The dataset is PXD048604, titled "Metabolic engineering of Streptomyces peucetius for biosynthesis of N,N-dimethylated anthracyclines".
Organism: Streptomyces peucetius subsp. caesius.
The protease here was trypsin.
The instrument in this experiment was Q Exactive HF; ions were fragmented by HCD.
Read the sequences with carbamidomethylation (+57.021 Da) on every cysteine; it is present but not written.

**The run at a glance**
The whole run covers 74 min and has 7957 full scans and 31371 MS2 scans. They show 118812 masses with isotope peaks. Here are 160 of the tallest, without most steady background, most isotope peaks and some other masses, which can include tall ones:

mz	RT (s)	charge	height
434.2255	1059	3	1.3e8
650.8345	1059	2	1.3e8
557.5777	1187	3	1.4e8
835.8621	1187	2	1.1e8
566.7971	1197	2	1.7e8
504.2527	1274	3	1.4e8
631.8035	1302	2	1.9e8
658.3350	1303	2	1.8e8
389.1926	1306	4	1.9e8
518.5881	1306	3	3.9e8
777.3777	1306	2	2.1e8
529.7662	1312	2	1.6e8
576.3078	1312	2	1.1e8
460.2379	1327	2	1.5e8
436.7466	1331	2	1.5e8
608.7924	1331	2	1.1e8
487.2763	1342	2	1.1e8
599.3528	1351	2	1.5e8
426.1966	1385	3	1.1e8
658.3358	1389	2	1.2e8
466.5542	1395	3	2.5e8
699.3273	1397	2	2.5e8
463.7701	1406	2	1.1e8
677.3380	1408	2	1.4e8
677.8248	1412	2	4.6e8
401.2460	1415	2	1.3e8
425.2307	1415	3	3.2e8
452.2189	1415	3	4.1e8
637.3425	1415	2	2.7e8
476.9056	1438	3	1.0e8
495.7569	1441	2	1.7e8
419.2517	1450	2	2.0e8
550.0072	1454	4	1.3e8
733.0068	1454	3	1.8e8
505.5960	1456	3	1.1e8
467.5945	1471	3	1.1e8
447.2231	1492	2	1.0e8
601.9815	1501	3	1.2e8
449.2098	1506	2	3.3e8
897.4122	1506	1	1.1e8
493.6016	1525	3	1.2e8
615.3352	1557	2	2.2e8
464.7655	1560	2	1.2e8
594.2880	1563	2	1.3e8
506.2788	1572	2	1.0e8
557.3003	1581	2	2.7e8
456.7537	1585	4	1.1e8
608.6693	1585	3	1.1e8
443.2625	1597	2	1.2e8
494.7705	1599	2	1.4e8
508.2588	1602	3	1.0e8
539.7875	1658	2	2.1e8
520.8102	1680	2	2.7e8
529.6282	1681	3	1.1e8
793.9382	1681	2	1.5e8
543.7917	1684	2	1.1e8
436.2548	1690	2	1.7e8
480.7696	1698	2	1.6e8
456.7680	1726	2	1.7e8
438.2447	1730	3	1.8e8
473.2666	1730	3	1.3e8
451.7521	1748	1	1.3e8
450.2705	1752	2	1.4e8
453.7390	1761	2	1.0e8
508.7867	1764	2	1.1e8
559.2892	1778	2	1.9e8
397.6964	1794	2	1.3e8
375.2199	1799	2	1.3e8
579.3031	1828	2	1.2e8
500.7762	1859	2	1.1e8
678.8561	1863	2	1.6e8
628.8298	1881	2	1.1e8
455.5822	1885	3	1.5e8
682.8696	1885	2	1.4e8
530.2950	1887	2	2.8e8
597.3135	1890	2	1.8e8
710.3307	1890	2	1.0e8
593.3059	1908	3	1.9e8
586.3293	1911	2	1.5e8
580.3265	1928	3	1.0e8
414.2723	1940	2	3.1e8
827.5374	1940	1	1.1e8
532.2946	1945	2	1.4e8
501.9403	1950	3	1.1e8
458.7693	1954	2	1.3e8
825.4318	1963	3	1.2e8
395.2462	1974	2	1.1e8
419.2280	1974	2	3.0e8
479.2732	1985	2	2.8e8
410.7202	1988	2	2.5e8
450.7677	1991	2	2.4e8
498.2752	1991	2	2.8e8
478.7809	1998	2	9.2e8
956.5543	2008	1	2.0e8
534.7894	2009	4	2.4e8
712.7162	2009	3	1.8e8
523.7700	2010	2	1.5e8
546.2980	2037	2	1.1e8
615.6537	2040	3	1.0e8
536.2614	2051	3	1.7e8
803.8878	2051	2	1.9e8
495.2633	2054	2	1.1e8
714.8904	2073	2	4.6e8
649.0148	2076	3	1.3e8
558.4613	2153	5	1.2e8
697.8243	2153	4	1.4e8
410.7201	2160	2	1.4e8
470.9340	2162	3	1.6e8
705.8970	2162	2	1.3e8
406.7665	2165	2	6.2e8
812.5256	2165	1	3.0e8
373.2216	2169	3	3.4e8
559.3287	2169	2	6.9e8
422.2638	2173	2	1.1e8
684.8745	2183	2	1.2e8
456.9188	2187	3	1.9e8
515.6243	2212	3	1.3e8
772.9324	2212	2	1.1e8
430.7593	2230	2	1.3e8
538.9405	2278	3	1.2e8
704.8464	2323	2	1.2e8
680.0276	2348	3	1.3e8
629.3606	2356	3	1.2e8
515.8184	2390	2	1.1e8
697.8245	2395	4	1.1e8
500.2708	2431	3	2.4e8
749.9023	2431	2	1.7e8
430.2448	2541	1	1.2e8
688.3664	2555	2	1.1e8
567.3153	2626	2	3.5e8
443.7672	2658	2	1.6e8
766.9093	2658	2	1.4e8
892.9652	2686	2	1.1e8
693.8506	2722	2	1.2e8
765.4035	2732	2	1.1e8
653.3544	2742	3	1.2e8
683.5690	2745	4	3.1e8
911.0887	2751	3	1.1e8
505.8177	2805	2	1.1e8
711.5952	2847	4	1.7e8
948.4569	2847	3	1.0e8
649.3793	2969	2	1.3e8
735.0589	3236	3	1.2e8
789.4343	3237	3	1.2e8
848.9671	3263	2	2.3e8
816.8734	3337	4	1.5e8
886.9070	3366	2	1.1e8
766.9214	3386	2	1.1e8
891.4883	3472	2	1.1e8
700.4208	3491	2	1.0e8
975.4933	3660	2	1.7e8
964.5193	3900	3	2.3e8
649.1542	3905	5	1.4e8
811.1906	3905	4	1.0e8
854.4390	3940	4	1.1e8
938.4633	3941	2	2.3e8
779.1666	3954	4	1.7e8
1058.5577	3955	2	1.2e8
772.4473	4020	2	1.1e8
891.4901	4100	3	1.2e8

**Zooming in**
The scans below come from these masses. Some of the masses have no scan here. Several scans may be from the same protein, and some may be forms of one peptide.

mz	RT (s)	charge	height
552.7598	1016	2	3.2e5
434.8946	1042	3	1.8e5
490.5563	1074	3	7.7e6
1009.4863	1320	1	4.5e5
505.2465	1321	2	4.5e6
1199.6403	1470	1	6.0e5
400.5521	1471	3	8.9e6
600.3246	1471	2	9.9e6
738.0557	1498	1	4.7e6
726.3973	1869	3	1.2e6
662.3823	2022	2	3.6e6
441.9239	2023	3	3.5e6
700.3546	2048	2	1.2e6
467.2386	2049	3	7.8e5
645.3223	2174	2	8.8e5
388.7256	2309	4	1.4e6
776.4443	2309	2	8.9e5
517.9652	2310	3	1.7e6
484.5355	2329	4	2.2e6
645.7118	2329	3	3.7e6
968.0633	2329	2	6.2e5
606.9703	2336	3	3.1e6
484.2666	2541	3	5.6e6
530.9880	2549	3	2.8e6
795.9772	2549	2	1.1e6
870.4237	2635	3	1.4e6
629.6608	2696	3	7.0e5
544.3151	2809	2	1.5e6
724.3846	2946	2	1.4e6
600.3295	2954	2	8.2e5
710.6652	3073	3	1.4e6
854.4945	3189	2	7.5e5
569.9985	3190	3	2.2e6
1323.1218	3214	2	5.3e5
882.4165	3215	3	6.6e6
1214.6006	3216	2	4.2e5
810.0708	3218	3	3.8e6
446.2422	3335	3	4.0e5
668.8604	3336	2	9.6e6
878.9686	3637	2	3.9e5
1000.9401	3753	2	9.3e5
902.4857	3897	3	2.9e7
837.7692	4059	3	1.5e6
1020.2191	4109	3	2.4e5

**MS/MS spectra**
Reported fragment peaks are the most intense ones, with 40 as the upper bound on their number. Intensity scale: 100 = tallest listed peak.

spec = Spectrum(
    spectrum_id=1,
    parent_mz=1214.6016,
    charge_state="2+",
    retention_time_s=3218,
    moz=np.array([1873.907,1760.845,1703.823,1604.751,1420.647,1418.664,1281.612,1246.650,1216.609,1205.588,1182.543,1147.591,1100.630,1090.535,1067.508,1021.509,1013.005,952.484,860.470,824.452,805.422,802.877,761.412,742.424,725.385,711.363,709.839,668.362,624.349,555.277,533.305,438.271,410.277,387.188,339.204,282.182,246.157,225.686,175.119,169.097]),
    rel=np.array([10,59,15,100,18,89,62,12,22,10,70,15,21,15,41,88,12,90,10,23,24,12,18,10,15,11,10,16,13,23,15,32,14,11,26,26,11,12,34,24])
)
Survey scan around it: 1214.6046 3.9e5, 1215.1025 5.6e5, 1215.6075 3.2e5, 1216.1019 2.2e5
Fragment ions:
175.119 → y1
246.157 → y2
533.305 → y5
805.422 → y8
952.484 → y9
1067.508 → y10
1182.543 → y11
1281.612 → y12
1418.664 → y13
709.839 → y13++
1604.751 → y14
802.877 → y14++
1703.823 → y15
1760.845 → y16
1873.907 → y17
1021.509 → y19++
387.188 → b4
555.277 → b6
668.362 → b7
725.385 → b8
824.452 → b9
1147.591 → b11
1246.650 → b12
1013.005 → y19-NH3++
1205.588 → parent-H2O++
169.097 → internal PA
282.182 → internal PAL
339.204 → internal PALG
438.271 → internal PALGV
624.349 → internal PALGVW
Likeliest peptide: LTGDPALGVWHVDDFGSQSTVAR [very strong, 99%]

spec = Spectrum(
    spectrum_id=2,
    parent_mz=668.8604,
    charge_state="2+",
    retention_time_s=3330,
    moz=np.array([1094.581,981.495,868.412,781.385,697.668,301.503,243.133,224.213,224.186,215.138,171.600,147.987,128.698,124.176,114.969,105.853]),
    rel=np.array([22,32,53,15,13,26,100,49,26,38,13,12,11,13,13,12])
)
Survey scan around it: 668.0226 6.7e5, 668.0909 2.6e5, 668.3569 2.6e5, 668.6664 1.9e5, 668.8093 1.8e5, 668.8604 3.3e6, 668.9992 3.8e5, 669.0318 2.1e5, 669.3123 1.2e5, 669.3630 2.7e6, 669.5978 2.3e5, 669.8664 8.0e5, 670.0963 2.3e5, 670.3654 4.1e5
Fragment ions:
781.385 → y7
868.412 → y8
981.495 → y9
1094.581 → y10
243.133 → b2
215.138 → a2
Likeliest peptide: LEILSSFVSEGR [strong, 90%]

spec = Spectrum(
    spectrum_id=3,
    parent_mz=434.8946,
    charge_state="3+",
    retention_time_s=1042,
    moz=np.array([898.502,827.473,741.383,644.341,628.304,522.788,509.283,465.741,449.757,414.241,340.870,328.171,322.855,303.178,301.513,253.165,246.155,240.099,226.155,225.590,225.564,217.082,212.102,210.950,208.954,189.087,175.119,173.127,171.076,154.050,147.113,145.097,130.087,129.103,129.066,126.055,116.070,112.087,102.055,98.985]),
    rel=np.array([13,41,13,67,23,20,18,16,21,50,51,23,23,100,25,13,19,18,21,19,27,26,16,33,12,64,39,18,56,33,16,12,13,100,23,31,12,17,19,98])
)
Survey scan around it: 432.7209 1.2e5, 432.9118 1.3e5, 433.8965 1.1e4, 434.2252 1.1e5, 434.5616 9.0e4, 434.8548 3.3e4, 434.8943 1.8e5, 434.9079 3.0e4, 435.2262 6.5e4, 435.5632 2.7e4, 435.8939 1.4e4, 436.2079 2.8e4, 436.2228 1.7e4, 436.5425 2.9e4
Fragment ions:
175.119 → y1
303.178 → y2
827.473 → y7
414.241 → y7++
898.502 → y8
449.757 → y8++
217.082 → b2
189.087 → a2
102.055 → E immonium
112.087 → R-NH3 immonium
Likeliest peptide: SESTAPIKEGQR [moderate, 70%]

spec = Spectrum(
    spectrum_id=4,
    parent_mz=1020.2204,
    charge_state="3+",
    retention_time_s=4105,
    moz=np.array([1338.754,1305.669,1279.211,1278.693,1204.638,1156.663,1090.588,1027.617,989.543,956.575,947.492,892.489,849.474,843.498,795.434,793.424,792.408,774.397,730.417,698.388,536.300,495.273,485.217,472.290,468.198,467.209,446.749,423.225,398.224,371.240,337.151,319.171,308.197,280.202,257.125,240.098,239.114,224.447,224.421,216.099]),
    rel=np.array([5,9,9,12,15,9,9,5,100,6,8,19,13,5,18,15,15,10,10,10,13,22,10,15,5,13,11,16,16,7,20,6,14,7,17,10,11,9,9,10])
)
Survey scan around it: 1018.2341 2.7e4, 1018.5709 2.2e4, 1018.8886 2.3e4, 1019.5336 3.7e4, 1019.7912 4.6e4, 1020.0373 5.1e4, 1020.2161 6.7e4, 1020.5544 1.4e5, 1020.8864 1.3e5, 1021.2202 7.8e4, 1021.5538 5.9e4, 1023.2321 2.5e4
Fragment ions:
371.240 → y3
472.290 → y4
698.388 → y6
795.434 → y7
398.224 → y7++
892.489 → y8
446.749 → y8++
989.543 → y9
495.273 → y9++
1090.588 → y10
1204.638 → y11
1305.669 → y12
774.397 → y14++
257.125 → b2
485.217 → b4
792.408 → b7
1278.693 → y24-H2O++
1279.211 → y24-NH3++
239.114 → b2-H2O
240.098 → b2-NH3
337.151 → b3-NH3
467.209 → b4-H2O
468.198 → b4-NH3
216.099 → internal TN
308.197 → internal PPL
423.225 → internal PPLD
Likeliest peptide: QQPMPPLPPLDLLAELTNTPPPPETPVR [strong, 90%]

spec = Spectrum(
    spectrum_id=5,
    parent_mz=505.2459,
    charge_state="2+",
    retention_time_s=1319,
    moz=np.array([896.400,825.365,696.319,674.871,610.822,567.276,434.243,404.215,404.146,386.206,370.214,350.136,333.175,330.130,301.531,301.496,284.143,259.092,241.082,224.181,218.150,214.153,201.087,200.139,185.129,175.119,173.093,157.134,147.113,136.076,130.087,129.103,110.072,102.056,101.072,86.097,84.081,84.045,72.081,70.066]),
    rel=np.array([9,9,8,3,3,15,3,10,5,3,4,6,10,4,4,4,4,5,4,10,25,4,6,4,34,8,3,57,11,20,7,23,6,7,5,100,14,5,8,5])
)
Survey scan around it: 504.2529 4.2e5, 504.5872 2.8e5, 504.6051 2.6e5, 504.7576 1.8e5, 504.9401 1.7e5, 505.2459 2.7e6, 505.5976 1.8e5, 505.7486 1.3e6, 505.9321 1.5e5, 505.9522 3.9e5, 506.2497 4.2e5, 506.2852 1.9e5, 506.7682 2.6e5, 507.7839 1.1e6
Fragment ions:
147.113 → y1
218.150 → y2
333.175 → y3
404.215 → y4
567.276 → y5
284.143 → y5++
696.319 → y6
825.365 → y7
896.400 → y8
185.129 → b2
129.103 → y1-H2O
130.087 → y1-NH3
200.139 → y2-H2O
386.206 → y4-H2O
157.134 → a2
173.093 → internal AE-CO
201.087 → internal AE
241.082 → internal EE-H2O
259.092 → internal EE
330.130 → internal AEE
350.136 → internal YAD
84.045 → E-H2O immonium
84.081 → K-NH3 immonium
86.097 → L/I immonium
102.056 → E immonium
136.076 → Y immonium
Likeliest peptide: LAEEYADAK [very strong, 99%]

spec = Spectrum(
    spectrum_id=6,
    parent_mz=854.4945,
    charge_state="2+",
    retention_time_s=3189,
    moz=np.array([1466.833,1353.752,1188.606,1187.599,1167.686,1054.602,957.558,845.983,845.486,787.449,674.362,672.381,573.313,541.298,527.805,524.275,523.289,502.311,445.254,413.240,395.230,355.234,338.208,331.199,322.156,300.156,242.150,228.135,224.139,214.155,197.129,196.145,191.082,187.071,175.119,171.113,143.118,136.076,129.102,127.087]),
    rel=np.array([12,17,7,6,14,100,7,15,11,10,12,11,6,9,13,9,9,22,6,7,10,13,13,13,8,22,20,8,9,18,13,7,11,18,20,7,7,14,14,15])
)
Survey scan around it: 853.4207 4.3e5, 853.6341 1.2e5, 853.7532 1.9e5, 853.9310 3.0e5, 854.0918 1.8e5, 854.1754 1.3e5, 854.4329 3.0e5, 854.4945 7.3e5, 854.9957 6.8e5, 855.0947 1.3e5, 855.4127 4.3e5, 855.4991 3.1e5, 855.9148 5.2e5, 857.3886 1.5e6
Fragment ions:
175.119 → y1
502.311 → y4
674.362 → y6
787.449 → y7
957.558 → y9
1054.602 → y10
527.805 → y10++
1167.686 → y11
1353.752 → y13
1466.833 → y14
242.150 → b2
355.234 → b3
541.298 → b5
224.139 → b2-H2O
338.208 → b3-NH3
395.230 → b4-NH3
523.289 → b5-H2O
524.275 → b5-NH3
214.155 → a2
845.486 → parent-H2O++
845.983 → parent-NH3++
143.118 → internal LG-CO
171.113 → internal LG
187.071 → internal GE
300.156 → internal LGE
413.240 → internal LLGE
Likeliest peptide: QLLGELPGLIGDKAQR [very strong, 99%]
Apparently also in the isolation window: IEDGAVIGDECLVGEESIVQGNVR (3+, m/z 853.42): y4 445.254, y5 573.313, y6 672.381, y11 1187.599

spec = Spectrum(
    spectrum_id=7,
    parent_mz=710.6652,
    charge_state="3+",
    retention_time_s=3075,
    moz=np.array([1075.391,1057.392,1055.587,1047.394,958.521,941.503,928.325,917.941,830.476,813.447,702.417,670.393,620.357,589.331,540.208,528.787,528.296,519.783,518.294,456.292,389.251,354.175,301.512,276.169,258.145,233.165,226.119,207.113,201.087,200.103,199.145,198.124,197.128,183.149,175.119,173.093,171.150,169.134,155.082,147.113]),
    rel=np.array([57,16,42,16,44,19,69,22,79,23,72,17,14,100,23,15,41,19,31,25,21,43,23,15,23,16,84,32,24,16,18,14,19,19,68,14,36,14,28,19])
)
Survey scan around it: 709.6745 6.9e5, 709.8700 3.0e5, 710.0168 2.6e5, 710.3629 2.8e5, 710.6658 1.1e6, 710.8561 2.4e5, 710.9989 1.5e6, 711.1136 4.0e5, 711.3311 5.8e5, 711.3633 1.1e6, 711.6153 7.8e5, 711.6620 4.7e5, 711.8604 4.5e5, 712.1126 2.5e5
Fragment ions:
175.119 → y1
276.169 → y2
389.251 → y3
518.294 → y4
589.331 → y5
702.417 → y6
830.476 → y7
1055.587 → y9
528.296 → y9++
540.208 → b5
928.325 → b9
1075.391 → b10
813.447 → y7-NH3
941.503 → y8-NH3
519.783 → y9-NH3++
1057.392 → b10-H2O
173.093 → internal AE-CO
198.124 → internal PQ-CO
201.087 → internal AE
226.119 → internal PQ
354.175 → internal PQQ
Likeliest peptide: TDGHESADDFPQQLAELTR [very strong, 99%]

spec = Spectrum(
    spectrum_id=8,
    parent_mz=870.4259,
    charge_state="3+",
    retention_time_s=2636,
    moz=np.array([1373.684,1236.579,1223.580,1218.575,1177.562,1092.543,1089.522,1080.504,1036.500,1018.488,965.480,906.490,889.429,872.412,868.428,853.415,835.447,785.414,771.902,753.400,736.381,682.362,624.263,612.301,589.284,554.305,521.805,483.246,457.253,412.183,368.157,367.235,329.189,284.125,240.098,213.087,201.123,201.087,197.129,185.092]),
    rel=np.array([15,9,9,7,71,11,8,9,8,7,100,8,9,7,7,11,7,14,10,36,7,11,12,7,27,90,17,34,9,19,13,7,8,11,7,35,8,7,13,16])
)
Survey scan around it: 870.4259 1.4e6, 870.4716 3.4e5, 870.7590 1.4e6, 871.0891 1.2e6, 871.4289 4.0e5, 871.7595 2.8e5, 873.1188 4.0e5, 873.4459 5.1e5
Fragment ions:
329.189 → y3
457.253 → y5
554.305 → y6
682.362 → y7
753.400 → y8
868.428 → y9
965.480 → y10
483.246 → y10++
1080.504 → y11
1177.562 → y12
589.284 → y12++
1373.684 → y14
889.429 → b10
1036.500 → b11
1236.579 → b13
736.381 → y8-NH3
612.301 → b7-H2O
1018.488 → b11-H2O
1089.522 → b12-H2O
1218.575 → b13-H2O
185.092 → internal PD-CO
197.129 → internal PV
201.087 → internal AE
213.087 → internal PD
284.125 → internal PDA
412.183 → internal PDAQ
624.263 → internal PDPDAQ
Likeliest peptide: TGVAATETSAFAEPVPDPDAQPGAGRP [strong, 90%]

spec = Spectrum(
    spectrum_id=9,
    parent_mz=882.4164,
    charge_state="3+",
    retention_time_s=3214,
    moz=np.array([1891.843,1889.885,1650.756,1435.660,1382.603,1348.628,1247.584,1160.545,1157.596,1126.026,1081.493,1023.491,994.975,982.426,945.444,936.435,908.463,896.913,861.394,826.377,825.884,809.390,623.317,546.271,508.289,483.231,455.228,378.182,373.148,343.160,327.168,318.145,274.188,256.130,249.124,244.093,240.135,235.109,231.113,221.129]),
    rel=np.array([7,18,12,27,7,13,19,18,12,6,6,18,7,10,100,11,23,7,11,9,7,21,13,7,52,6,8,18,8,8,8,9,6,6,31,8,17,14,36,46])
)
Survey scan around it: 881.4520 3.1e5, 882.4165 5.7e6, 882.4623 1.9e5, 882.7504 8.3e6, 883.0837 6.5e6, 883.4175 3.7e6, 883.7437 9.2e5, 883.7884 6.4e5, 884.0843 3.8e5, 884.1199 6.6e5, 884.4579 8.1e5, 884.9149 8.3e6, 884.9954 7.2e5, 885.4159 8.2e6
Fragment ions:
274.188 → y2
508.289 → y4
623.317 → y5
809.390 → y6
908.463 → y7
1023.491 → y8
1160.545 → y9
1247.584 → y10
1348.628 → y11
1435.660 → y12
1650.756 → y14
825.884 → y14++
861.394 → y15++
896.913 → y16++
1889.885 → y17
945.444 → y17++
994.975 → y18++
249.124 → b2
483.231 → b4
936.435 → y17-H2O++
231.113 → b2-H2O
378.182 → b3-H2O
221.129 → a2
455.228 → a4
235.109 → internal FS
240.135 → internal PAA
327.168 → internal PAAS
Likeliest peptide: FTFSSSVPAASQSTSHDVWDAYVR [very strong, 99%]

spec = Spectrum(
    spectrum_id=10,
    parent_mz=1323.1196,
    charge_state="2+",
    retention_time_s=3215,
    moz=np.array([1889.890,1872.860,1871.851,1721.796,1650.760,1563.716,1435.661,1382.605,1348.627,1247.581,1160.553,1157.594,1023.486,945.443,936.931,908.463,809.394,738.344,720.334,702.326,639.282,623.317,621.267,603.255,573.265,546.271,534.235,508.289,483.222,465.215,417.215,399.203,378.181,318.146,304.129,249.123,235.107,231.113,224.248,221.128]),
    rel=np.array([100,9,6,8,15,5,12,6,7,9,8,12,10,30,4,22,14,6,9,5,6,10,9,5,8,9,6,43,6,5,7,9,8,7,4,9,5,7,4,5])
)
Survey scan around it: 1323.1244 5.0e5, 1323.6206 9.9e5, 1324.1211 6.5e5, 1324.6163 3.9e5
Same neutral mass as scan 9, in a different charge state and at about the same time. The peaks in common include scan 9's y8, y9, y10, y11, y12, y14, y17 and y17++.
Fragment ions:
508.289 → y4
623.317 → y5
809.394 → y6
908.463 → y7
1023.486 → y8
1160.553 → y9
1247.581 → y10
1348.627 → y11
1435.661 → y12
1563.716 → y13
1650.760 → y14
1721.796 → y15
1889.890 → y17
945.443 → y17++
249.123 → b2
483.222 → b4
1871.851 → y17-H2O
1872.860 → y17-NH3
936.931 → y17-NH3++
231.113 → b2-H2O
378.181 → b3-H2O
465.215 → b4-H2O
639.282 → b6-H2O
738.344 → b7-H2O
221.128 → a2
235.107 → internal FS
Likeliest peptide: FTFSSSVPAASQSTSHDVWDAYVR [very strong, 99%]

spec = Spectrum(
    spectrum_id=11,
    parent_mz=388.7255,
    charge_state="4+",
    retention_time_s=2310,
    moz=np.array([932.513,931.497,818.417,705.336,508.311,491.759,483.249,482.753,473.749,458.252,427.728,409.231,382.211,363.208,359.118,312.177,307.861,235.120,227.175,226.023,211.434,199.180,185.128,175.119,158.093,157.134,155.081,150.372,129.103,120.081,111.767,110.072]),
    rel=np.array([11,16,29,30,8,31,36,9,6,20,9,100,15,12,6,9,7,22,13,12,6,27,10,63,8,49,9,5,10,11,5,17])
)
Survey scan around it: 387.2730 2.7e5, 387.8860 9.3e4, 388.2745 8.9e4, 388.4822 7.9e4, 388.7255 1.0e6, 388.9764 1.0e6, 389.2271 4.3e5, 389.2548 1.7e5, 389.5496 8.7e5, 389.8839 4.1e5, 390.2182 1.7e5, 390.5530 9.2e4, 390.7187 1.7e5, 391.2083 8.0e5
Fragment ions:
175.119 → y1
312.177 → y2
409.231 → y3
227.175 → b2
931.497 → b9
158.093 → y1-NH3
199.180 → a2
155.081 → internal PG
157.134 → internal LA-CO
185.128 → internal LA
235.120 → internal HP
382.211 → internal PGLN
110.072 → H immonium
Likeliest peptide: LLADHPGLNIVPHR [strong, 90%]

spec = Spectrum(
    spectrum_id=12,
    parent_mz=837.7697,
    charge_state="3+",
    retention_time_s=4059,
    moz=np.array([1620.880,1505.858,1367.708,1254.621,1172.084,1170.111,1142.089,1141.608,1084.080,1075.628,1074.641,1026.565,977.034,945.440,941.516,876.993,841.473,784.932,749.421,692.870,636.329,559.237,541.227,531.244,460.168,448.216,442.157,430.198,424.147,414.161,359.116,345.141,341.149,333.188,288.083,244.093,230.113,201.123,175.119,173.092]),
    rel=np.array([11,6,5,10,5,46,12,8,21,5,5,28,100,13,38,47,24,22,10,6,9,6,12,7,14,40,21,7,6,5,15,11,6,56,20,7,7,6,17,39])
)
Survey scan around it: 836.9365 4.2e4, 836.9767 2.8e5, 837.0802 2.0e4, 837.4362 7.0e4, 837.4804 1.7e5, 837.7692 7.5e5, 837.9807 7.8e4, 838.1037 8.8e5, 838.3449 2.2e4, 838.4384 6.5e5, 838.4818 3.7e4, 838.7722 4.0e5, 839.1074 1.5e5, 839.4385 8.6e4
Fragment ions:
175.119 → y1
333.188 → y3
448.216 → y4
945.440 → y8
636.329 → y11++
692.870 → y12++
784.932 → y14++
841.473 → y15++
876.993 → y16++
941.516 → y17++
977.034 → y18++
1026.565 → y19++
1084.080 → y20++
1170.111 → y22++
173.092 → b2
230.113 → b3
345.141 → b4
460.168 → b5
559.237 → b6
1254.621 → y11-NH3
1367.708 → y12-NH3
442.157 → b5-H2O
541.227 → b6-H2O
531.244 → a6
244.093 → internal AGD
288.083 → internal GDD
Likeliest peptide: TAGDDVAEALALLGIRPVWDDASR [very strong, 99%]

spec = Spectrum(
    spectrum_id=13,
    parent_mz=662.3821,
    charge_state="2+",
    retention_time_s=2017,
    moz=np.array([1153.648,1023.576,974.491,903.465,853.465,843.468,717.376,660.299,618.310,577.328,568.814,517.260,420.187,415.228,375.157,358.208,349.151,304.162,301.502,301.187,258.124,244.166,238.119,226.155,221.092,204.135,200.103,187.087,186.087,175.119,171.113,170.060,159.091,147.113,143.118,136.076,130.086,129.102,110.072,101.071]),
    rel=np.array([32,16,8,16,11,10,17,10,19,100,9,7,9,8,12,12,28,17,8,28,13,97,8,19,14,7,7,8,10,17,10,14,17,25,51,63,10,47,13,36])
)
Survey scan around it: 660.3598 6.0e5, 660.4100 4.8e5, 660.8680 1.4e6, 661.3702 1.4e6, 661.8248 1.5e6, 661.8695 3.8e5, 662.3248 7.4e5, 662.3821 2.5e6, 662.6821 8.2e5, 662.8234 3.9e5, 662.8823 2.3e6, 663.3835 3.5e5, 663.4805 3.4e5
Fragment ions:
147.113 → y1
204.135 → y2
301.187 → y3
358.208 → y4
415.228 → y5
843.468 → y9
1153.648 → y12
577.328 → y12++
171.113 → b2
1023.576 → b11
129.102 → y1-H2O
130.086 → y1-NH3
568.814 → y12-NH3++
143.118 → a2
Likeliest peptide: AVPGRPLAFGGPGK [very strong, 99%]

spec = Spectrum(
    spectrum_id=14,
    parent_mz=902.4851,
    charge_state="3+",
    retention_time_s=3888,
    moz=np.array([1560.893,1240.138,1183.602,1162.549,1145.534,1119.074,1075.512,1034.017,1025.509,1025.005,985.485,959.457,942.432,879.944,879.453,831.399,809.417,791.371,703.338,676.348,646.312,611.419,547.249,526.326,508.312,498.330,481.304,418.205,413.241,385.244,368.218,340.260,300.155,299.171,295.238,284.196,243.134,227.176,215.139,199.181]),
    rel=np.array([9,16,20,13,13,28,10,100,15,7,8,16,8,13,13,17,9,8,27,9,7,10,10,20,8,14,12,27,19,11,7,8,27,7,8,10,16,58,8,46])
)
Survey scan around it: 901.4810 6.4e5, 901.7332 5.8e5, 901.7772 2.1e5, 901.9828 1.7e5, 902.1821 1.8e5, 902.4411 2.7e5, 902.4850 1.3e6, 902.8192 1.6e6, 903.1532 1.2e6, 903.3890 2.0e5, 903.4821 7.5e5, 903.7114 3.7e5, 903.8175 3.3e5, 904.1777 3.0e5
Fragment ions:
418.205 → y4
547.249 → y5
646.312 → y6
703.338 → y7
831.399 → y8
959.457 → y9
1145.534 → y10
879.453 → y15++
985.485 → y17++
1034.017 → y18++
1119.074 → y20++
1183.602 → y21++
1240.138 → y22++
227.176 → b2
340.260 → b3
526.326 → b5
1560.893 → b14
942.432 → y9-NH3
1025.005 → y18-H2O++
1025.509 → y18-NH3++
508.312 → b5-H2O
199.181 → a2
498.330 → a5
215.139 → internal IT
243.134 → internal LE
300.155 → internal LEG
413.241 → internal LLEG
Likeliest peptide: LLLEGLPPDRITELWQQGVEGGER [very strong, 99%]

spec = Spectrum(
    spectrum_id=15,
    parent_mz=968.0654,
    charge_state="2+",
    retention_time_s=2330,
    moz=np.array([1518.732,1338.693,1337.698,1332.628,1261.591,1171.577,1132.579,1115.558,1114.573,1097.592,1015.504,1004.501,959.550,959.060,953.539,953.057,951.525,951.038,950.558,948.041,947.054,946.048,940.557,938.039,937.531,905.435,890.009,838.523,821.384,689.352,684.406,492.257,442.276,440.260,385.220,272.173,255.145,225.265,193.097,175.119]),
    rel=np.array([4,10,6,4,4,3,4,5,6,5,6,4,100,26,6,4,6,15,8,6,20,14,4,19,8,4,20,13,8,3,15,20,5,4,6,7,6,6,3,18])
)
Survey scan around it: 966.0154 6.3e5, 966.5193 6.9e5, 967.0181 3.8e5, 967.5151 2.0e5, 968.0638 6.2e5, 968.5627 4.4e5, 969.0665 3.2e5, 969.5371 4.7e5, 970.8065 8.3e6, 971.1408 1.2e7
Fragment ions:
175.119 → y1
272.173 → y2
440.260 → y4
838.523 → y8
953.539 → y9
890.009 → y17++
385.220 → b3
1097.592 → b10
255.145 → y2-NH3
959.060 → parent-H2O++
959.550 → parent-NH3++
Likeliest peptide: RVEASLIGRDVVVTPAPR [strong, 90%]

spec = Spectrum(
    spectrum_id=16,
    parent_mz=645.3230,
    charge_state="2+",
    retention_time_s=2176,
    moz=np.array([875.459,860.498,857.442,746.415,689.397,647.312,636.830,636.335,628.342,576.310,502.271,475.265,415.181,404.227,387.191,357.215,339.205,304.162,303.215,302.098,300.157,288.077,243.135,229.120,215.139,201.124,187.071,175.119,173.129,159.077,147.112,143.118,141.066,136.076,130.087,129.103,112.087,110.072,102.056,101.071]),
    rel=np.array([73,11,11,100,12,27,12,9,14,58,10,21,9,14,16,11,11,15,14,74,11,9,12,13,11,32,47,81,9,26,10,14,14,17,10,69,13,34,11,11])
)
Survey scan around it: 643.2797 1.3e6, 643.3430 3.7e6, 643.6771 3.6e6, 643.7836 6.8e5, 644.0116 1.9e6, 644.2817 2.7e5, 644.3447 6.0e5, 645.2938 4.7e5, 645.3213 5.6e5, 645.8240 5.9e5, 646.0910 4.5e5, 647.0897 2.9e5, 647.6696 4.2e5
Fragment ions:
175.119 → y1
404.227 → y4
475.265 → y5
576.310 → y6
689.397 → y7
746.415 → y8
875.459 → y9
187.071 → b2
302.098 → b3
415.181 → b4
857.442 → y9-H2O
159.077 → a2
201.124 → internal DL-CO
215.139 → internal LT
229.120 → internal DL
243.135 → internal LE
300.157 → internal LEG
102.056 → E immonium
112.087 → R-NH3 immonium
Likeliest peptide: GEDLEGLTASAAR [very strong, 99%]

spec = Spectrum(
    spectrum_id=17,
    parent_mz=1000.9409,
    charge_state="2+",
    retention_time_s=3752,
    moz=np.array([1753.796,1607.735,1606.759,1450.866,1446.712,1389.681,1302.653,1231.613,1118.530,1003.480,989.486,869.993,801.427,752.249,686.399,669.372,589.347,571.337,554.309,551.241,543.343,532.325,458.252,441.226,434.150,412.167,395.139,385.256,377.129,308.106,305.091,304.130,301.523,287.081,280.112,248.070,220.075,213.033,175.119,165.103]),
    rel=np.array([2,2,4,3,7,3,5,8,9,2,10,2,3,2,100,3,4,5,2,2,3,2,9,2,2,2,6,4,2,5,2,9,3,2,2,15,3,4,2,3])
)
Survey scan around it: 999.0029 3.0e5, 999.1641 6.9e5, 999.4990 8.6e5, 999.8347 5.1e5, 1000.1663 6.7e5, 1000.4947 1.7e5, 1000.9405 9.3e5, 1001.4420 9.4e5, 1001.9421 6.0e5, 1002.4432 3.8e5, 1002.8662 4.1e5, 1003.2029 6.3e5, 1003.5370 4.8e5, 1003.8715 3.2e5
Fragment ions:
385.256 → y3
532.325 → y4
589.347 → y5
686.399 → y6
801.427 → y7
989.486 → y9
1118.530 → y10
1231.613 → y11
1302.653 → y12
1389.681 → y13
1446.712 → y14
1753.796 → y16
248.070 → b2
395.139 → b3
669.372 → y6-NH3
377.129 → b3-H2O
752.249 → b7-H2O
220.075 → a2
280.112 → internal CF-CO
287.081 → internal CGS-H2O
305.091 → internal CGS
308.106 → internal CF
458.252 → internal PGFR
571.337 → internal PGFRL
Likeliest peptide: SCFCGSALEGMDPGFRLP [very strong, 99%]

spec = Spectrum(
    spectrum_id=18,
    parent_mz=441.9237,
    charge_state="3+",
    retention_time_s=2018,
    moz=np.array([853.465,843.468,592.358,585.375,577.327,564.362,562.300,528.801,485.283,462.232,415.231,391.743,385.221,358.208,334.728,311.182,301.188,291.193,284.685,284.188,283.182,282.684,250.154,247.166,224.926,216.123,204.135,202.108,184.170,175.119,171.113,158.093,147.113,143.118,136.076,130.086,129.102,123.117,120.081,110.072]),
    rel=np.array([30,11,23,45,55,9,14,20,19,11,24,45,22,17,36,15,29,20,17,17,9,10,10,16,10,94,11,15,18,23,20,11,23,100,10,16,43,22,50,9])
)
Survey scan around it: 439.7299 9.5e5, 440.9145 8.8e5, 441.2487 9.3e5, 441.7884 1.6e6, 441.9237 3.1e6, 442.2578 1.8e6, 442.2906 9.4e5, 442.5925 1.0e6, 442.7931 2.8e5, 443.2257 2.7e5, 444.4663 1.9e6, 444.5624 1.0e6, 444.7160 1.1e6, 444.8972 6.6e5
The same neutral mass as scan 13, at another charge and at about the same time. Recurring here: scan 13's b2, y1, y2, y3, y4, y5, y9 and y12++.
Fragment ions:
147.113 → y1
204.135 → y2
301.188 → y3
358.208 → y4
415.231 → y5
562.300 → y6
843.468 → y9
528.801 → y11++
577.327 → y12++
385.221 → y12+++
171.113 → b2
129.102 → y1-H2O
130.086 → y1-NH3
250.154 → b3-H2O
143.118 → a2
311.182 → internal PGR
592.358 → internal PGRPLA
120.081 → F immonium
Likeliest peptide: AVPGRPLAFGGPGK [very strong, 99%]

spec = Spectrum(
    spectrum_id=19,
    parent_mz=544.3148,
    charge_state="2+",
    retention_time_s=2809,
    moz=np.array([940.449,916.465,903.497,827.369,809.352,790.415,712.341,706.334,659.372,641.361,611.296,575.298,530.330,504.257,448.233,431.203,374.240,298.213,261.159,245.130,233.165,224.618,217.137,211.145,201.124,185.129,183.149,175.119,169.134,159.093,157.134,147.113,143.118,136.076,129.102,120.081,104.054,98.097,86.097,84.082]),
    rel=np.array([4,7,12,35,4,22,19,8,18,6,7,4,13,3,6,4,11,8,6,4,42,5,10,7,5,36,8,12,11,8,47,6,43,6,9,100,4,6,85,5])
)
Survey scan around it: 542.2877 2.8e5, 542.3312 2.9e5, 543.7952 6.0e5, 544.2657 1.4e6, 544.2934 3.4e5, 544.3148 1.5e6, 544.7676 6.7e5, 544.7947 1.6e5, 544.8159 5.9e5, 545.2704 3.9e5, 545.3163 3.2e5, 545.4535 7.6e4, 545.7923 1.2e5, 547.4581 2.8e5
Fragment ions:
147.113 → y1
374.240 → y4
530.330 → y6
659.372 → y7
790.415 → y8
903.497 → y9
185.129 → b2
298.213 → b3
129.102 → y1-H2O
641.361 → y7-H2O
157.134 → a2
217.137 → internal LM-CO
245.130 → internal LM
84.082 → K-NH3 immonium
86.097 → L/I immonium
104.054 → M immonium
Likeliest peptide: ALLMEGVGGIK [very strong, 99%]
Apparently also in the isolation window: FLDTYWSR (2+, m/z 544.27): y1 175.119, b2 261.159, y3 448.233, y4 611.296, y5 712.341, y6 827.369, y7 940.449

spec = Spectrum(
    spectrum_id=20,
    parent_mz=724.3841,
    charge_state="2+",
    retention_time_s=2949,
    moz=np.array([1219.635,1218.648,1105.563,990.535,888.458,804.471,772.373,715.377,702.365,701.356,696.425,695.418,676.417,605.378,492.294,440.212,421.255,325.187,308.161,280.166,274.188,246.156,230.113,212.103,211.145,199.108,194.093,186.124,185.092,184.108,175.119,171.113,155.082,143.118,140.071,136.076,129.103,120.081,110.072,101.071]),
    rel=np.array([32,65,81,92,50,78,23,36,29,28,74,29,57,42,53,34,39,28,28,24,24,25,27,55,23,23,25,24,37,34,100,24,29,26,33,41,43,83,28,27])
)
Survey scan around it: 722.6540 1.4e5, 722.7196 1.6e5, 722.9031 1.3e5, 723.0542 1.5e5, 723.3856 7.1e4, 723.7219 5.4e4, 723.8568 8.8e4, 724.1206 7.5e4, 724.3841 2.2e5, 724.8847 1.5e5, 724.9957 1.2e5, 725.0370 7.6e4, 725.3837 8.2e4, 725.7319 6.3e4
Fragment ions:
175.119 → y1
274.188 → y2
421.255 → y3
492.294 → y4
605.378 → y5
676.417 → y6
804.471 → y7
990.535 → y9
1105.563 → y10
1218.648 → y11
230.113 → b2
212.103 → b2-H2O
325.187 → b3-H2O
440.212 → b4-H2O
101.071 → a1
715.377 → parent-H2O++
120.081 → F immonium
Likeliest peptide: QTLDGEQALAFVR [very strong, 99%]

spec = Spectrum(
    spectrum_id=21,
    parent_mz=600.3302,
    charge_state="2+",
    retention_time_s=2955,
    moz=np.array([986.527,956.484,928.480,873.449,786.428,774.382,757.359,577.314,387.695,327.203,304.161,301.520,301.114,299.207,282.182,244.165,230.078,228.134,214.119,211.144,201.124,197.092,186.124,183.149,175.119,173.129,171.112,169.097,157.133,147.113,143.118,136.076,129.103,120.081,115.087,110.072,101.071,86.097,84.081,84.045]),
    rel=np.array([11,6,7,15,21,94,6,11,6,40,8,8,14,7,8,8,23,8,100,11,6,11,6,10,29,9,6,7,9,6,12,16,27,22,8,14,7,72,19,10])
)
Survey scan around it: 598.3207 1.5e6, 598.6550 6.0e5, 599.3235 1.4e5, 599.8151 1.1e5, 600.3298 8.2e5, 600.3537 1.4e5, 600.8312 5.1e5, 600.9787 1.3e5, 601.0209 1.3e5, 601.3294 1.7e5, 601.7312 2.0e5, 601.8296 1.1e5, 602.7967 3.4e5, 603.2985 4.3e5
Fragment ions:
175.119 → y1
304.161 → y2
774.382 → y6
387.695 → y6++
873.449 → y7
986.527 → y8
214.119 → b2
327.203 → b3
757.359 → y6-NH3
197.092 → b2-NH3
186.124 → a2
299.207 → a3
183.149 → internal PL-CO
211.144 → internal PL
228.134 → internal NI
84.045 → E-H2O immonium
86.097 → L/I immonium
Likeliest peptide: VNIVPLMEER [very strong, 99%]

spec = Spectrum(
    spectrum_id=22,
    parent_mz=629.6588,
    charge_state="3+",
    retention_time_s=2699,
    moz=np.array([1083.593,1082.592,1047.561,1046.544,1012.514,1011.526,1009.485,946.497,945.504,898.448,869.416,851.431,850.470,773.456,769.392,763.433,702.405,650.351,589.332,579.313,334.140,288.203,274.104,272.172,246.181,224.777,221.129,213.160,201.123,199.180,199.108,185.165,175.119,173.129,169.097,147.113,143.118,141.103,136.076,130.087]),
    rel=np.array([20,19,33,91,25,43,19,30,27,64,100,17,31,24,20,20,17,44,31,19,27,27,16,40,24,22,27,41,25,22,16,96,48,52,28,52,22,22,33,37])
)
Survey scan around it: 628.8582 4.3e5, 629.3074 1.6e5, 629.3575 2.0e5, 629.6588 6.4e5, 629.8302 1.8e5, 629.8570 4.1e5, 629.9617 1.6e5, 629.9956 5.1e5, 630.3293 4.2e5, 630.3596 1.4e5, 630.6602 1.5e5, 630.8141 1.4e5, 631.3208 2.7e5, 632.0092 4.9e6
Fragment ions:
147.113 → y1
246.181 → y2
579.313 → y5
650.351 → y6
763.433 → y7
850.470 → y8
201.123 → b2
869.416 → b9
130.087 → y1-NH3
173.129 → a2
334.140 → internal AFD
Likeliest peptide: TVRGPEGGDPASIAFDAVK [strong, 90%]

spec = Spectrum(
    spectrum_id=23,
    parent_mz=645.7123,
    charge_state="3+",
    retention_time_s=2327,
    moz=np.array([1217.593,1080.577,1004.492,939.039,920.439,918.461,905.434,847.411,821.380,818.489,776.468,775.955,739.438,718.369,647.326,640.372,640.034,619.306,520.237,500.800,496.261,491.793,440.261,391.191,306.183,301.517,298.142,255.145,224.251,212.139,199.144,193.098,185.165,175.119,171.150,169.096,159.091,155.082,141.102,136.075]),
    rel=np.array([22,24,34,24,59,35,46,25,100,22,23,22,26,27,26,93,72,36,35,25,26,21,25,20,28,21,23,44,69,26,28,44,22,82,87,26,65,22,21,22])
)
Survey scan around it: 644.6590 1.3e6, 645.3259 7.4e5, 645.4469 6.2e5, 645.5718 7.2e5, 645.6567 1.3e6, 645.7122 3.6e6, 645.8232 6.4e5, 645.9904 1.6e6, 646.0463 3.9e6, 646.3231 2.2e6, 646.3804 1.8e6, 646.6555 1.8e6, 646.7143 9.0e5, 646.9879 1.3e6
Fragment ions:
175.119 → y1
440.261 → y4
640.372 → y6
739.438 → y7
775.955 → y15++
491.793 → b9++
255.145 → y2-NH3
1080.577 → b10-NH3
640.034 → parent-NH3+++
Likeliest peptide: RVEASLIGRDVVVTPAPR [strong, 90%]

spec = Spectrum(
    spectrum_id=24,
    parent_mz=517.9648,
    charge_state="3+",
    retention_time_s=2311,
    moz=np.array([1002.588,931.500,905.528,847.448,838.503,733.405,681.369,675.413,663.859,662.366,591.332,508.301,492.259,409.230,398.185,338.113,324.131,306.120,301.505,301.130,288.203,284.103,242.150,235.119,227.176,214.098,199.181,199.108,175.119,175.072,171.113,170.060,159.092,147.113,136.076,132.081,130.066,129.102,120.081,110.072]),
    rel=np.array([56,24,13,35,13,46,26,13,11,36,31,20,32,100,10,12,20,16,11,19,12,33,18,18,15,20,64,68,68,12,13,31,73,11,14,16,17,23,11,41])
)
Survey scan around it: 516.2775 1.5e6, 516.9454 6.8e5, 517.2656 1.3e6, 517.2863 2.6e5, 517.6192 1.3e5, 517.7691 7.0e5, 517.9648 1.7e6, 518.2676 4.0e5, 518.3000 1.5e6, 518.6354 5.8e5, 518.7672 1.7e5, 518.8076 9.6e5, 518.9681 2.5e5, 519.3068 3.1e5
The same neutral mass as scan 11, at another charge and at about the same time. Shared peaks include that scan's b2, b9, y1 and y3.
Fragment ions:
175.119 → y1
409.230 → y3
508.301 → y4
905.528 → y8
1002.588 → y9
227.176 → b2
931.500 → b9
199.181 → a2
324.131 → internal ADH
110.072 → H immonium
Likeliest peptide: LLADHPGLNIVPHR [very strong, 99%]
Apparently also in the isolation window: WNAAVMVSR (2+, m/z 517.27): b2 301.130, y4 492.259, y5 591.332, y6 662.366, y7 733.405, y8 847.448

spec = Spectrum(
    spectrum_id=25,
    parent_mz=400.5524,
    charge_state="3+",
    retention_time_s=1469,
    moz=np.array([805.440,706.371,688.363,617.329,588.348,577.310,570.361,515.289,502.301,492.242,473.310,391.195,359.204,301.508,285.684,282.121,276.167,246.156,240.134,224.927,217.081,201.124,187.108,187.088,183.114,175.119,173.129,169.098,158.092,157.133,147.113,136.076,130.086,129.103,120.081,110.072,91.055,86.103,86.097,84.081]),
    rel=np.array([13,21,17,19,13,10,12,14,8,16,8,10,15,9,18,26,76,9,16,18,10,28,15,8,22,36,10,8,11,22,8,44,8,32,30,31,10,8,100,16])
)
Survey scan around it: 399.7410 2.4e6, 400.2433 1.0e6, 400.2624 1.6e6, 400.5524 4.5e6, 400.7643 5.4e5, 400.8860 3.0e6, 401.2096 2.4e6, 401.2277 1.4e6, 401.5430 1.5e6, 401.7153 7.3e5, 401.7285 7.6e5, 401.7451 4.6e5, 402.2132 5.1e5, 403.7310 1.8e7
Fragment ions:
175.119 → y1
276.167 → y2
391.195 → y3
492.242 → y4
706.371 → y6
805.440 → y7
158.092 → y1-NH3
688.363 → y6-H2O
240.134 → b3-H2O
577.310 → b6-H2O
173.129 → internal VT-CO
183.114 → internal VT-H2O
201.124 → internal VT
217.081 → internal TD
282.121 → internal GSH
86.097 → L/I immonium
110.072 → H immonium
Likeliest peptide: LGSHVTITDTR [very strong, 99%]

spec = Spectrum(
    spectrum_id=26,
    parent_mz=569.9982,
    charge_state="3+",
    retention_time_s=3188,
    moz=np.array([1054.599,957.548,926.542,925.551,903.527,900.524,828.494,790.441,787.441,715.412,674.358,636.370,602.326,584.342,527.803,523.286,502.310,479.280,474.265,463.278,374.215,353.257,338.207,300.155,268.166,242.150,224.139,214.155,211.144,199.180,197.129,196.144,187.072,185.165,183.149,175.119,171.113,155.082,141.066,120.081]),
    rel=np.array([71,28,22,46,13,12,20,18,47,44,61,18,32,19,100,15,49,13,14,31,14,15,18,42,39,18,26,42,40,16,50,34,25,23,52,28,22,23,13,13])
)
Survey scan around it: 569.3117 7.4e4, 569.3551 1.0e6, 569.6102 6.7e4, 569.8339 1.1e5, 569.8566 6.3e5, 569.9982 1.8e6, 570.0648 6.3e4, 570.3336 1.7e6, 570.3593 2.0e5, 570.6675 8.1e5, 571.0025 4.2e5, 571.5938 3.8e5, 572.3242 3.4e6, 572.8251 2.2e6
The same neutral mass as scan 6, in a different charge state and at about the same time. The peaks in common include that scan's b2, y1, y4, y6, y7, y9, y10 and y10++.
Fragment ions:
175.119 → y1
374.215 → y3
502.310 → y4
674.358 → y6
787.441 → y7
900.524 → y8
957.548 → y9
479.280 → y9++
1054.599 → y10
527.803 → y10++
584.342 → y11++
242.150 → b2
224.139 → b2-H2O
338.207 → b3-NH3
523.286 → b5-H2O
636.370 → b6-H2O
790.441 → b8-H2O
903.527 → b9-H2O
214.155 → a2
155.082 → internal PG
171.113 → internal LG
183.149 → internal LP-CO
187.072 → internal GE
211.144 → internal LP
268.166 → internal LPG
300.155 → internal LGE
Likeliest peptide: QLLGELPGLIGDKAQR [very strong, 99%]
Apparently also in the isolation window: IVPLLQEVAR (2+, m/z 569.36): y4 474.265, y5 602.326, y6 715.412, y7 828.494, y8 925.551

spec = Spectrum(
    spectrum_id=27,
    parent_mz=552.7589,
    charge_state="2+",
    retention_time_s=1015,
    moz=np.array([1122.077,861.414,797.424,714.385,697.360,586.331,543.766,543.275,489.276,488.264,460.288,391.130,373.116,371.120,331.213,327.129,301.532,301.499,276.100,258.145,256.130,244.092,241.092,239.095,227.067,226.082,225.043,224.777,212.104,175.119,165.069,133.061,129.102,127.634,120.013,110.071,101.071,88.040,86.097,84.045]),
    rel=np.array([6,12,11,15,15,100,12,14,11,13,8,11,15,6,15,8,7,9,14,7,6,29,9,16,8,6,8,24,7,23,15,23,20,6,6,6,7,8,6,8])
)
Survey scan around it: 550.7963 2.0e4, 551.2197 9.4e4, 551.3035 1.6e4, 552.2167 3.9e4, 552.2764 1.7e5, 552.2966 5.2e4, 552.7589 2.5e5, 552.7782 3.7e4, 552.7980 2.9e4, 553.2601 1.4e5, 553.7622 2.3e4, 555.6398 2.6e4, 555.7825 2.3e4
Fragment ions:
175.119 → y1
331.213 → y3
489.276 → y5
586.331 → y6
714.385 → y7
861.414 → y8
244.092 → b2
391.130 → b3
697.360 → y7-NH3
797.424 → y8-CH4SO
226.082 → b2-H2O
227.067 → b2-NH3
327.129 → b3-CH4SO
373.116 → b3-H2O
88.040 → a1
256.130 → internal PGT
258.145 → internal TGV
276.100 → internal QM[Oxidation]
84.045 → Q-NH3 immonium
101.071 → Q immonium
Likeliest peptide: DQM[Oxidation]QPGTGVR [very strong, 99%]

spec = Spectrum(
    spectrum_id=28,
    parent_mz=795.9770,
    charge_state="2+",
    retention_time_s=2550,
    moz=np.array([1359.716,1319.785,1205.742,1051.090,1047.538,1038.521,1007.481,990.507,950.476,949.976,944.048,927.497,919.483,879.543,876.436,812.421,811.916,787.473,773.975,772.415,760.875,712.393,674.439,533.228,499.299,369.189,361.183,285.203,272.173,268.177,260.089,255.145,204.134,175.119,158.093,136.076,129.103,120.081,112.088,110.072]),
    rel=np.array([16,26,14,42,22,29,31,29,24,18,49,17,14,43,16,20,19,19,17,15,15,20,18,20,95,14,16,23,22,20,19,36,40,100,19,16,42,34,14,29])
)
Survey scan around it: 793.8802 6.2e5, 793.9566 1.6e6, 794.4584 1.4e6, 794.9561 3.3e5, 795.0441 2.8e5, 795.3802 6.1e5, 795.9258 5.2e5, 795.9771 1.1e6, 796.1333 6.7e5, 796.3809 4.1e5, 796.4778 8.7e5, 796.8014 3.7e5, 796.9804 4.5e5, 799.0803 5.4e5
Fragment ions:
175.119 → y1
272.173 → y2
879.543 → y8
1205.742 → b12
1319.785 → b13
158.093 → y1-NH3
255.145 → y2-NH3
369.189 → y3-NH3
129.103 → a2
787.473 → parent-NH3++
112.088 → R-NH3 immonium
Likeliest peptide: VGLNTARPLLAVNPR [strong, 90%]

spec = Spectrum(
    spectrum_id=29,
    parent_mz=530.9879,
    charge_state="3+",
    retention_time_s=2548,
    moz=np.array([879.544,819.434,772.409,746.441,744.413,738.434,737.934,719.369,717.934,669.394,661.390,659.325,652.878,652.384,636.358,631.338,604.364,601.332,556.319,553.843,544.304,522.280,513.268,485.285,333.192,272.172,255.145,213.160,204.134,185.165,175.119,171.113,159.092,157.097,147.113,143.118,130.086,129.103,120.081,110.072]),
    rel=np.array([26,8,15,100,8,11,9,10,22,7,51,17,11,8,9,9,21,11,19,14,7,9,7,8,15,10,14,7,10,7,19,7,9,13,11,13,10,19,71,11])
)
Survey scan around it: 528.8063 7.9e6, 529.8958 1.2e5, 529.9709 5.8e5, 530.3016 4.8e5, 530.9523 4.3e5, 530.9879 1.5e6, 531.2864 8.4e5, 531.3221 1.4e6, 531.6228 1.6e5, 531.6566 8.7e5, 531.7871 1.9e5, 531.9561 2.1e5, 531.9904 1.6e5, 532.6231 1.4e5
The same neutral mass as scan 28, at another charge and at about the same time. Shared peaks include that scan's y1, y2 and y8.
Fragment ions:
175.119 → y1
272.172 → y2
485.285 → y4
669.394 → y6
879.544 → y8
604.364 → y11++
661.390 → y12++
717.934 → y13++
746.441 → y14++
157.097 → b2
556.319 → b6
553.843 → b11++
255.145 → y2-NH3
652.384 → y6-NH3
652.878 → y12-NH3++
737.934 → y14-NH3++
129.103 → a2
143.118 → internal GL-CO
171.113 → internal GL
738.434 → y14-NH3++ iso1
Likeliest peptide: VGLNTARPLLAVNPR [very strong, 99%]

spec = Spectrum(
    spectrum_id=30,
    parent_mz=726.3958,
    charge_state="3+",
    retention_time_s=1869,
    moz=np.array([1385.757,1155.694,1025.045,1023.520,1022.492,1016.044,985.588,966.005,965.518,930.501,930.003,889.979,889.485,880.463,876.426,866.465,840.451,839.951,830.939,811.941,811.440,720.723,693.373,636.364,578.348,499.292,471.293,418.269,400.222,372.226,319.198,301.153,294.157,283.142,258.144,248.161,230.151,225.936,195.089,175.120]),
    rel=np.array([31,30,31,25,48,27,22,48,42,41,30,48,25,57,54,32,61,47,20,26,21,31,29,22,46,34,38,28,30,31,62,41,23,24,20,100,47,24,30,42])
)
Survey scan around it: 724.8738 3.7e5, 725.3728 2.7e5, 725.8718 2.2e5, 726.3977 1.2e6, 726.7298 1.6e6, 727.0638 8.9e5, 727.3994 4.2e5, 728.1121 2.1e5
Fragment ions:
248.161 → y2
319.198 → y3
418.269 → y4
985.588 → y10
1155.694 → y12
578.348 → y12++
1385.757 → y14
811.440 → y16++
839.951 → y17++
889.485 → y18++
1025.045 → y21++
301.153 → b3
400.222 → b4
499.292 → b5
693.373 → b7
1022.492 → b10
830.939 → b17++
880.463 → b18++
930.003 → b19++
965.518 → b20++
1016.044 → b21++
230.151 → y2-H2O
930.501 → y19-NH3++
283.142 → b3-H2O
372.226 → a4
471.293 → a5
720.723 → parent-NH3+++
195.089 → internal GH
294.157 → internal VGH
811.941 → y16++ iso1
840.451 → y17++ iso1
889.979 → y18++ iso1
Likeliest peptide: KGDVVGHVDDGLGGRTPVVATK [very strong, 99%]

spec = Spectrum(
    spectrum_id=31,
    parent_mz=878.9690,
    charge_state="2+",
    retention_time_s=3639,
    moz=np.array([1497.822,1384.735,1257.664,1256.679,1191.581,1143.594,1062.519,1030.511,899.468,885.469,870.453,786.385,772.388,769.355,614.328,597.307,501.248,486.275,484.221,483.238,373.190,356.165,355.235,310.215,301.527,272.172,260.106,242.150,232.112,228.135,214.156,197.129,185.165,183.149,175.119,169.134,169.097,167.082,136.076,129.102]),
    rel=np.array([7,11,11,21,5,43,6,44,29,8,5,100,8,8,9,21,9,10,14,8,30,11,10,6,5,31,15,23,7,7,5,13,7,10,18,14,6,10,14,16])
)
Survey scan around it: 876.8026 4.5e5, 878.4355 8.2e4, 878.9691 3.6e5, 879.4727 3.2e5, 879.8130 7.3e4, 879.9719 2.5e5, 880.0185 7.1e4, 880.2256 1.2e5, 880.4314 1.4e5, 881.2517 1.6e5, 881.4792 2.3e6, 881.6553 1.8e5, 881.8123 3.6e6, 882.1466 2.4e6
Fragment ions:
175.119 → y1
786.385 → y8
899.468 → y9
1030.511 → y10
1143.594 → y11
1256.679 → y12
1384.735 → y13
1497.822 → y14
260.106 → b2
373.190 → b3
501.248 → b4
614.328 → b5
769.355 → y8-NH3
356.165 → b3-NH3
483.238 → b4-H2O
484.221 → b4-NH3
597.307 → b5-NH3
232.112 → a2
870.453 → parent-NH3++
214.156 → internal LQ-CO
242.150 → internal LQ
355.235 → internal LQL
486.275 → internal MLQL
Likeliest peptide: QMLQLLMIPSGNNAAR [very strong, 99%]

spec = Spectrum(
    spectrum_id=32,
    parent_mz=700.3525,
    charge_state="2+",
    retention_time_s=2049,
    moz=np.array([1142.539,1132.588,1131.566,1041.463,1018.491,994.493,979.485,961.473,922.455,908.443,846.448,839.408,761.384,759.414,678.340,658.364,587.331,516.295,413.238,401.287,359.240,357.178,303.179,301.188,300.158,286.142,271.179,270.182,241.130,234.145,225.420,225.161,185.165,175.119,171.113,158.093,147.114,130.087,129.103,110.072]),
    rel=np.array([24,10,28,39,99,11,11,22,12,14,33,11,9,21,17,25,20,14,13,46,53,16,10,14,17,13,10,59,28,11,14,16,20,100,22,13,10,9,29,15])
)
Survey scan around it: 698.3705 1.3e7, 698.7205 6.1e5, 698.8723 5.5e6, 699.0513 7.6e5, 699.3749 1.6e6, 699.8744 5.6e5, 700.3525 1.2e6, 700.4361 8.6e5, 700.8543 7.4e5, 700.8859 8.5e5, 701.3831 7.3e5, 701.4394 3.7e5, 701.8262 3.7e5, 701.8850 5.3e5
Fragment ions:
175.119 → y1
359.240 → y3
761.384 → y7
908.443 → y8
979.485 → y9
1142.539 → y10
839.408 → b7
1041.463 → b9
158.093 → y1-NH3
961.473 → y9-H2O
241.130 → b2-NH3
300.158 → internal DLA
Likeliest peptide: TRYAFAESDLAR [very strong, 99%]
Apparently also in the isolation window: LGVIGDSTAAGQGVR (2+, m/z 700.88): b2 171.113, b3 270.182, y7 658.364, y8 759.414, y9 846.448, y11 1018.491

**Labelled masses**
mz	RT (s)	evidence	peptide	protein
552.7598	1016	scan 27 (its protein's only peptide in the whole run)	DQM[Oxidation]QPGTGVR	yajC (rests on one peptide)
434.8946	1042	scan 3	SESTAPIKEGQR (uncertain)	D-alanyl-D-alanine carboxypeptidase (A0ABY6I9R8), if the peptide is right
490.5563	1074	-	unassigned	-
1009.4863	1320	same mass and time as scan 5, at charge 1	LAEEYADAK	-
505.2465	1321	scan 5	LAEEYADAK	-
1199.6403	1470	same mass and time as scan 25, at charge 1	LGSHVTITDTR	-
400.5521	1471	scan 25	LGSHVTITDTR	-
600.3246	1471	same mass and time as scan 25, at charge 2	LGSHVTITDTR	-
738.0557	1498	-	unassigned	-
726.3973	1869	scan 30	KGDVVGHVDDGLGGRTPVVATK	D-alanyl-D-alanine carboxypeptidase (A0ABY6I9R8)
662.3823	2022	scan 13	AVPGRPLAFGGPGK	-
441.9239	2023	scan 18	AVPGRPLAFGGPGK	-
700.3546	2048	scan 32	TRYAFAESDLAR	LCP family protein (A0ABY6I645)
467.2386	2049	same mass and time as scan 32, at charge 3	TRYAFAESDLAR	LCP family protein (A0ABY6I645)
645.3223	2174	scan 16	GEDLEGLTASAAR	-
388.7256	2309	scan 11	LLADHPGLNIVPHR	-
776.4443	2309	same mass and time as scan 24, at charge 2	LLADHPGLNIVPHR	-
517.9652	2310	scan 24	LLADHPGLNIVPHR	-
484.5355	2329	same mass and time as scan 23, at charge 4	RVEASLIGRDVVVTPAPR	-
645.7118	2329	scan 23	RVEASLIGRDVVVTPAPR	-
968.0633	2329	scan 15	RVEASLIGRDVVVTPAPR	-
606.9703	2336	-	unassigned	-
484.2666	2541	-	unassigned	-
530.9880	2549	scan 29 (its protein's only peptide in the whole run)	VGLNTARPLLAVNPR	aroK (rests on one peptide)
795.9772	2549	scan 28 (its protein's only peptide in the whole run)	VGLNTARPLLAVNPR	aroK (rests on one peptide)
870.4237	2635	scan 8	TGVAATETSAFAEPVPDPDAQPGAGRP	-
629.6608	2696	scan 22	TVRGPEGGDPASIAFDAVK	-
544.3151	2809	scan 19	ALLMEGVGGIK	D-alanyl-D-alanine carboxypeptidase (A0ABY6I9R8)
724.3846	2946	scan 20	QTLDGEQALAFVR	LCP family protein (A0ABY6I645)
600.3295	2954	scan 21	VNIVPLMEER	-
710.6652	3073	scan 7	TDGHESADDFPQQLAELTR	-
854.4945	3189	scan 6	QLLGELPGLIGDKAQR	-
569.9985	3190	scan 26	QLLGELPGLIGDKAQR	-
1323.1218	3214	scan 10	FTFSSSVPAASQSTSHDVWDAYVR	-
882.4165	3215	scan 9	FTFSSSVPAASQSTSHDVWDAYVR	-
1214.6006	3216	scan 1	LTGDPALGVWHVDDFGSQSTVAR	-
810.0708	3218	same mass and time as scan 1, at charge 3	LTGDPALGVWHVDDFGSQSTVAR	-
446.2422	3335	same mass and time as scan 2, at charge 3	LEILSSFVSEGR	-
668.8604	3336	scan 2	LEILSSFVSEGR	-
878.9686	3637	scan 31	QMLQLLMIPSGNNAAR	D-alanyl-D-alanine carboxypeptidase (A0ABY6I9R8)
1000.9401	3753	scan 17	SCFCGSALEGMDPGFRLP	-
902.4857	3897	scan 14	LLLEGLPPDRITELWQQGVEGGER	-
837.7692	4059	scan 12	TAGDDVAEALALLGIRPVWDDASR	-
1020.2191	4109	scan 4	QQPMPPLPPLDLLAELTNTPPPPETPVR	D-alanyl-D-alanine carboxypeptidase (A0ABY6I9R8)

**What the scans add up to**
- Scans 4, 19, 30 and 31: 4 peptides of D-alanyl-D-alanine carboxypeptidase (OGH68_15375, A0ABY6I9R8). These scans cover residues 372-399, 536-551, 637-647 and 716-737 of its 805 residues. Scan 3 may belong here too.
- Scans 20 and 32: 2 peptides of LCP family protein (OGH68_13875, A0ABY6I645). These scans cover residues 299-323 of its 427 residues.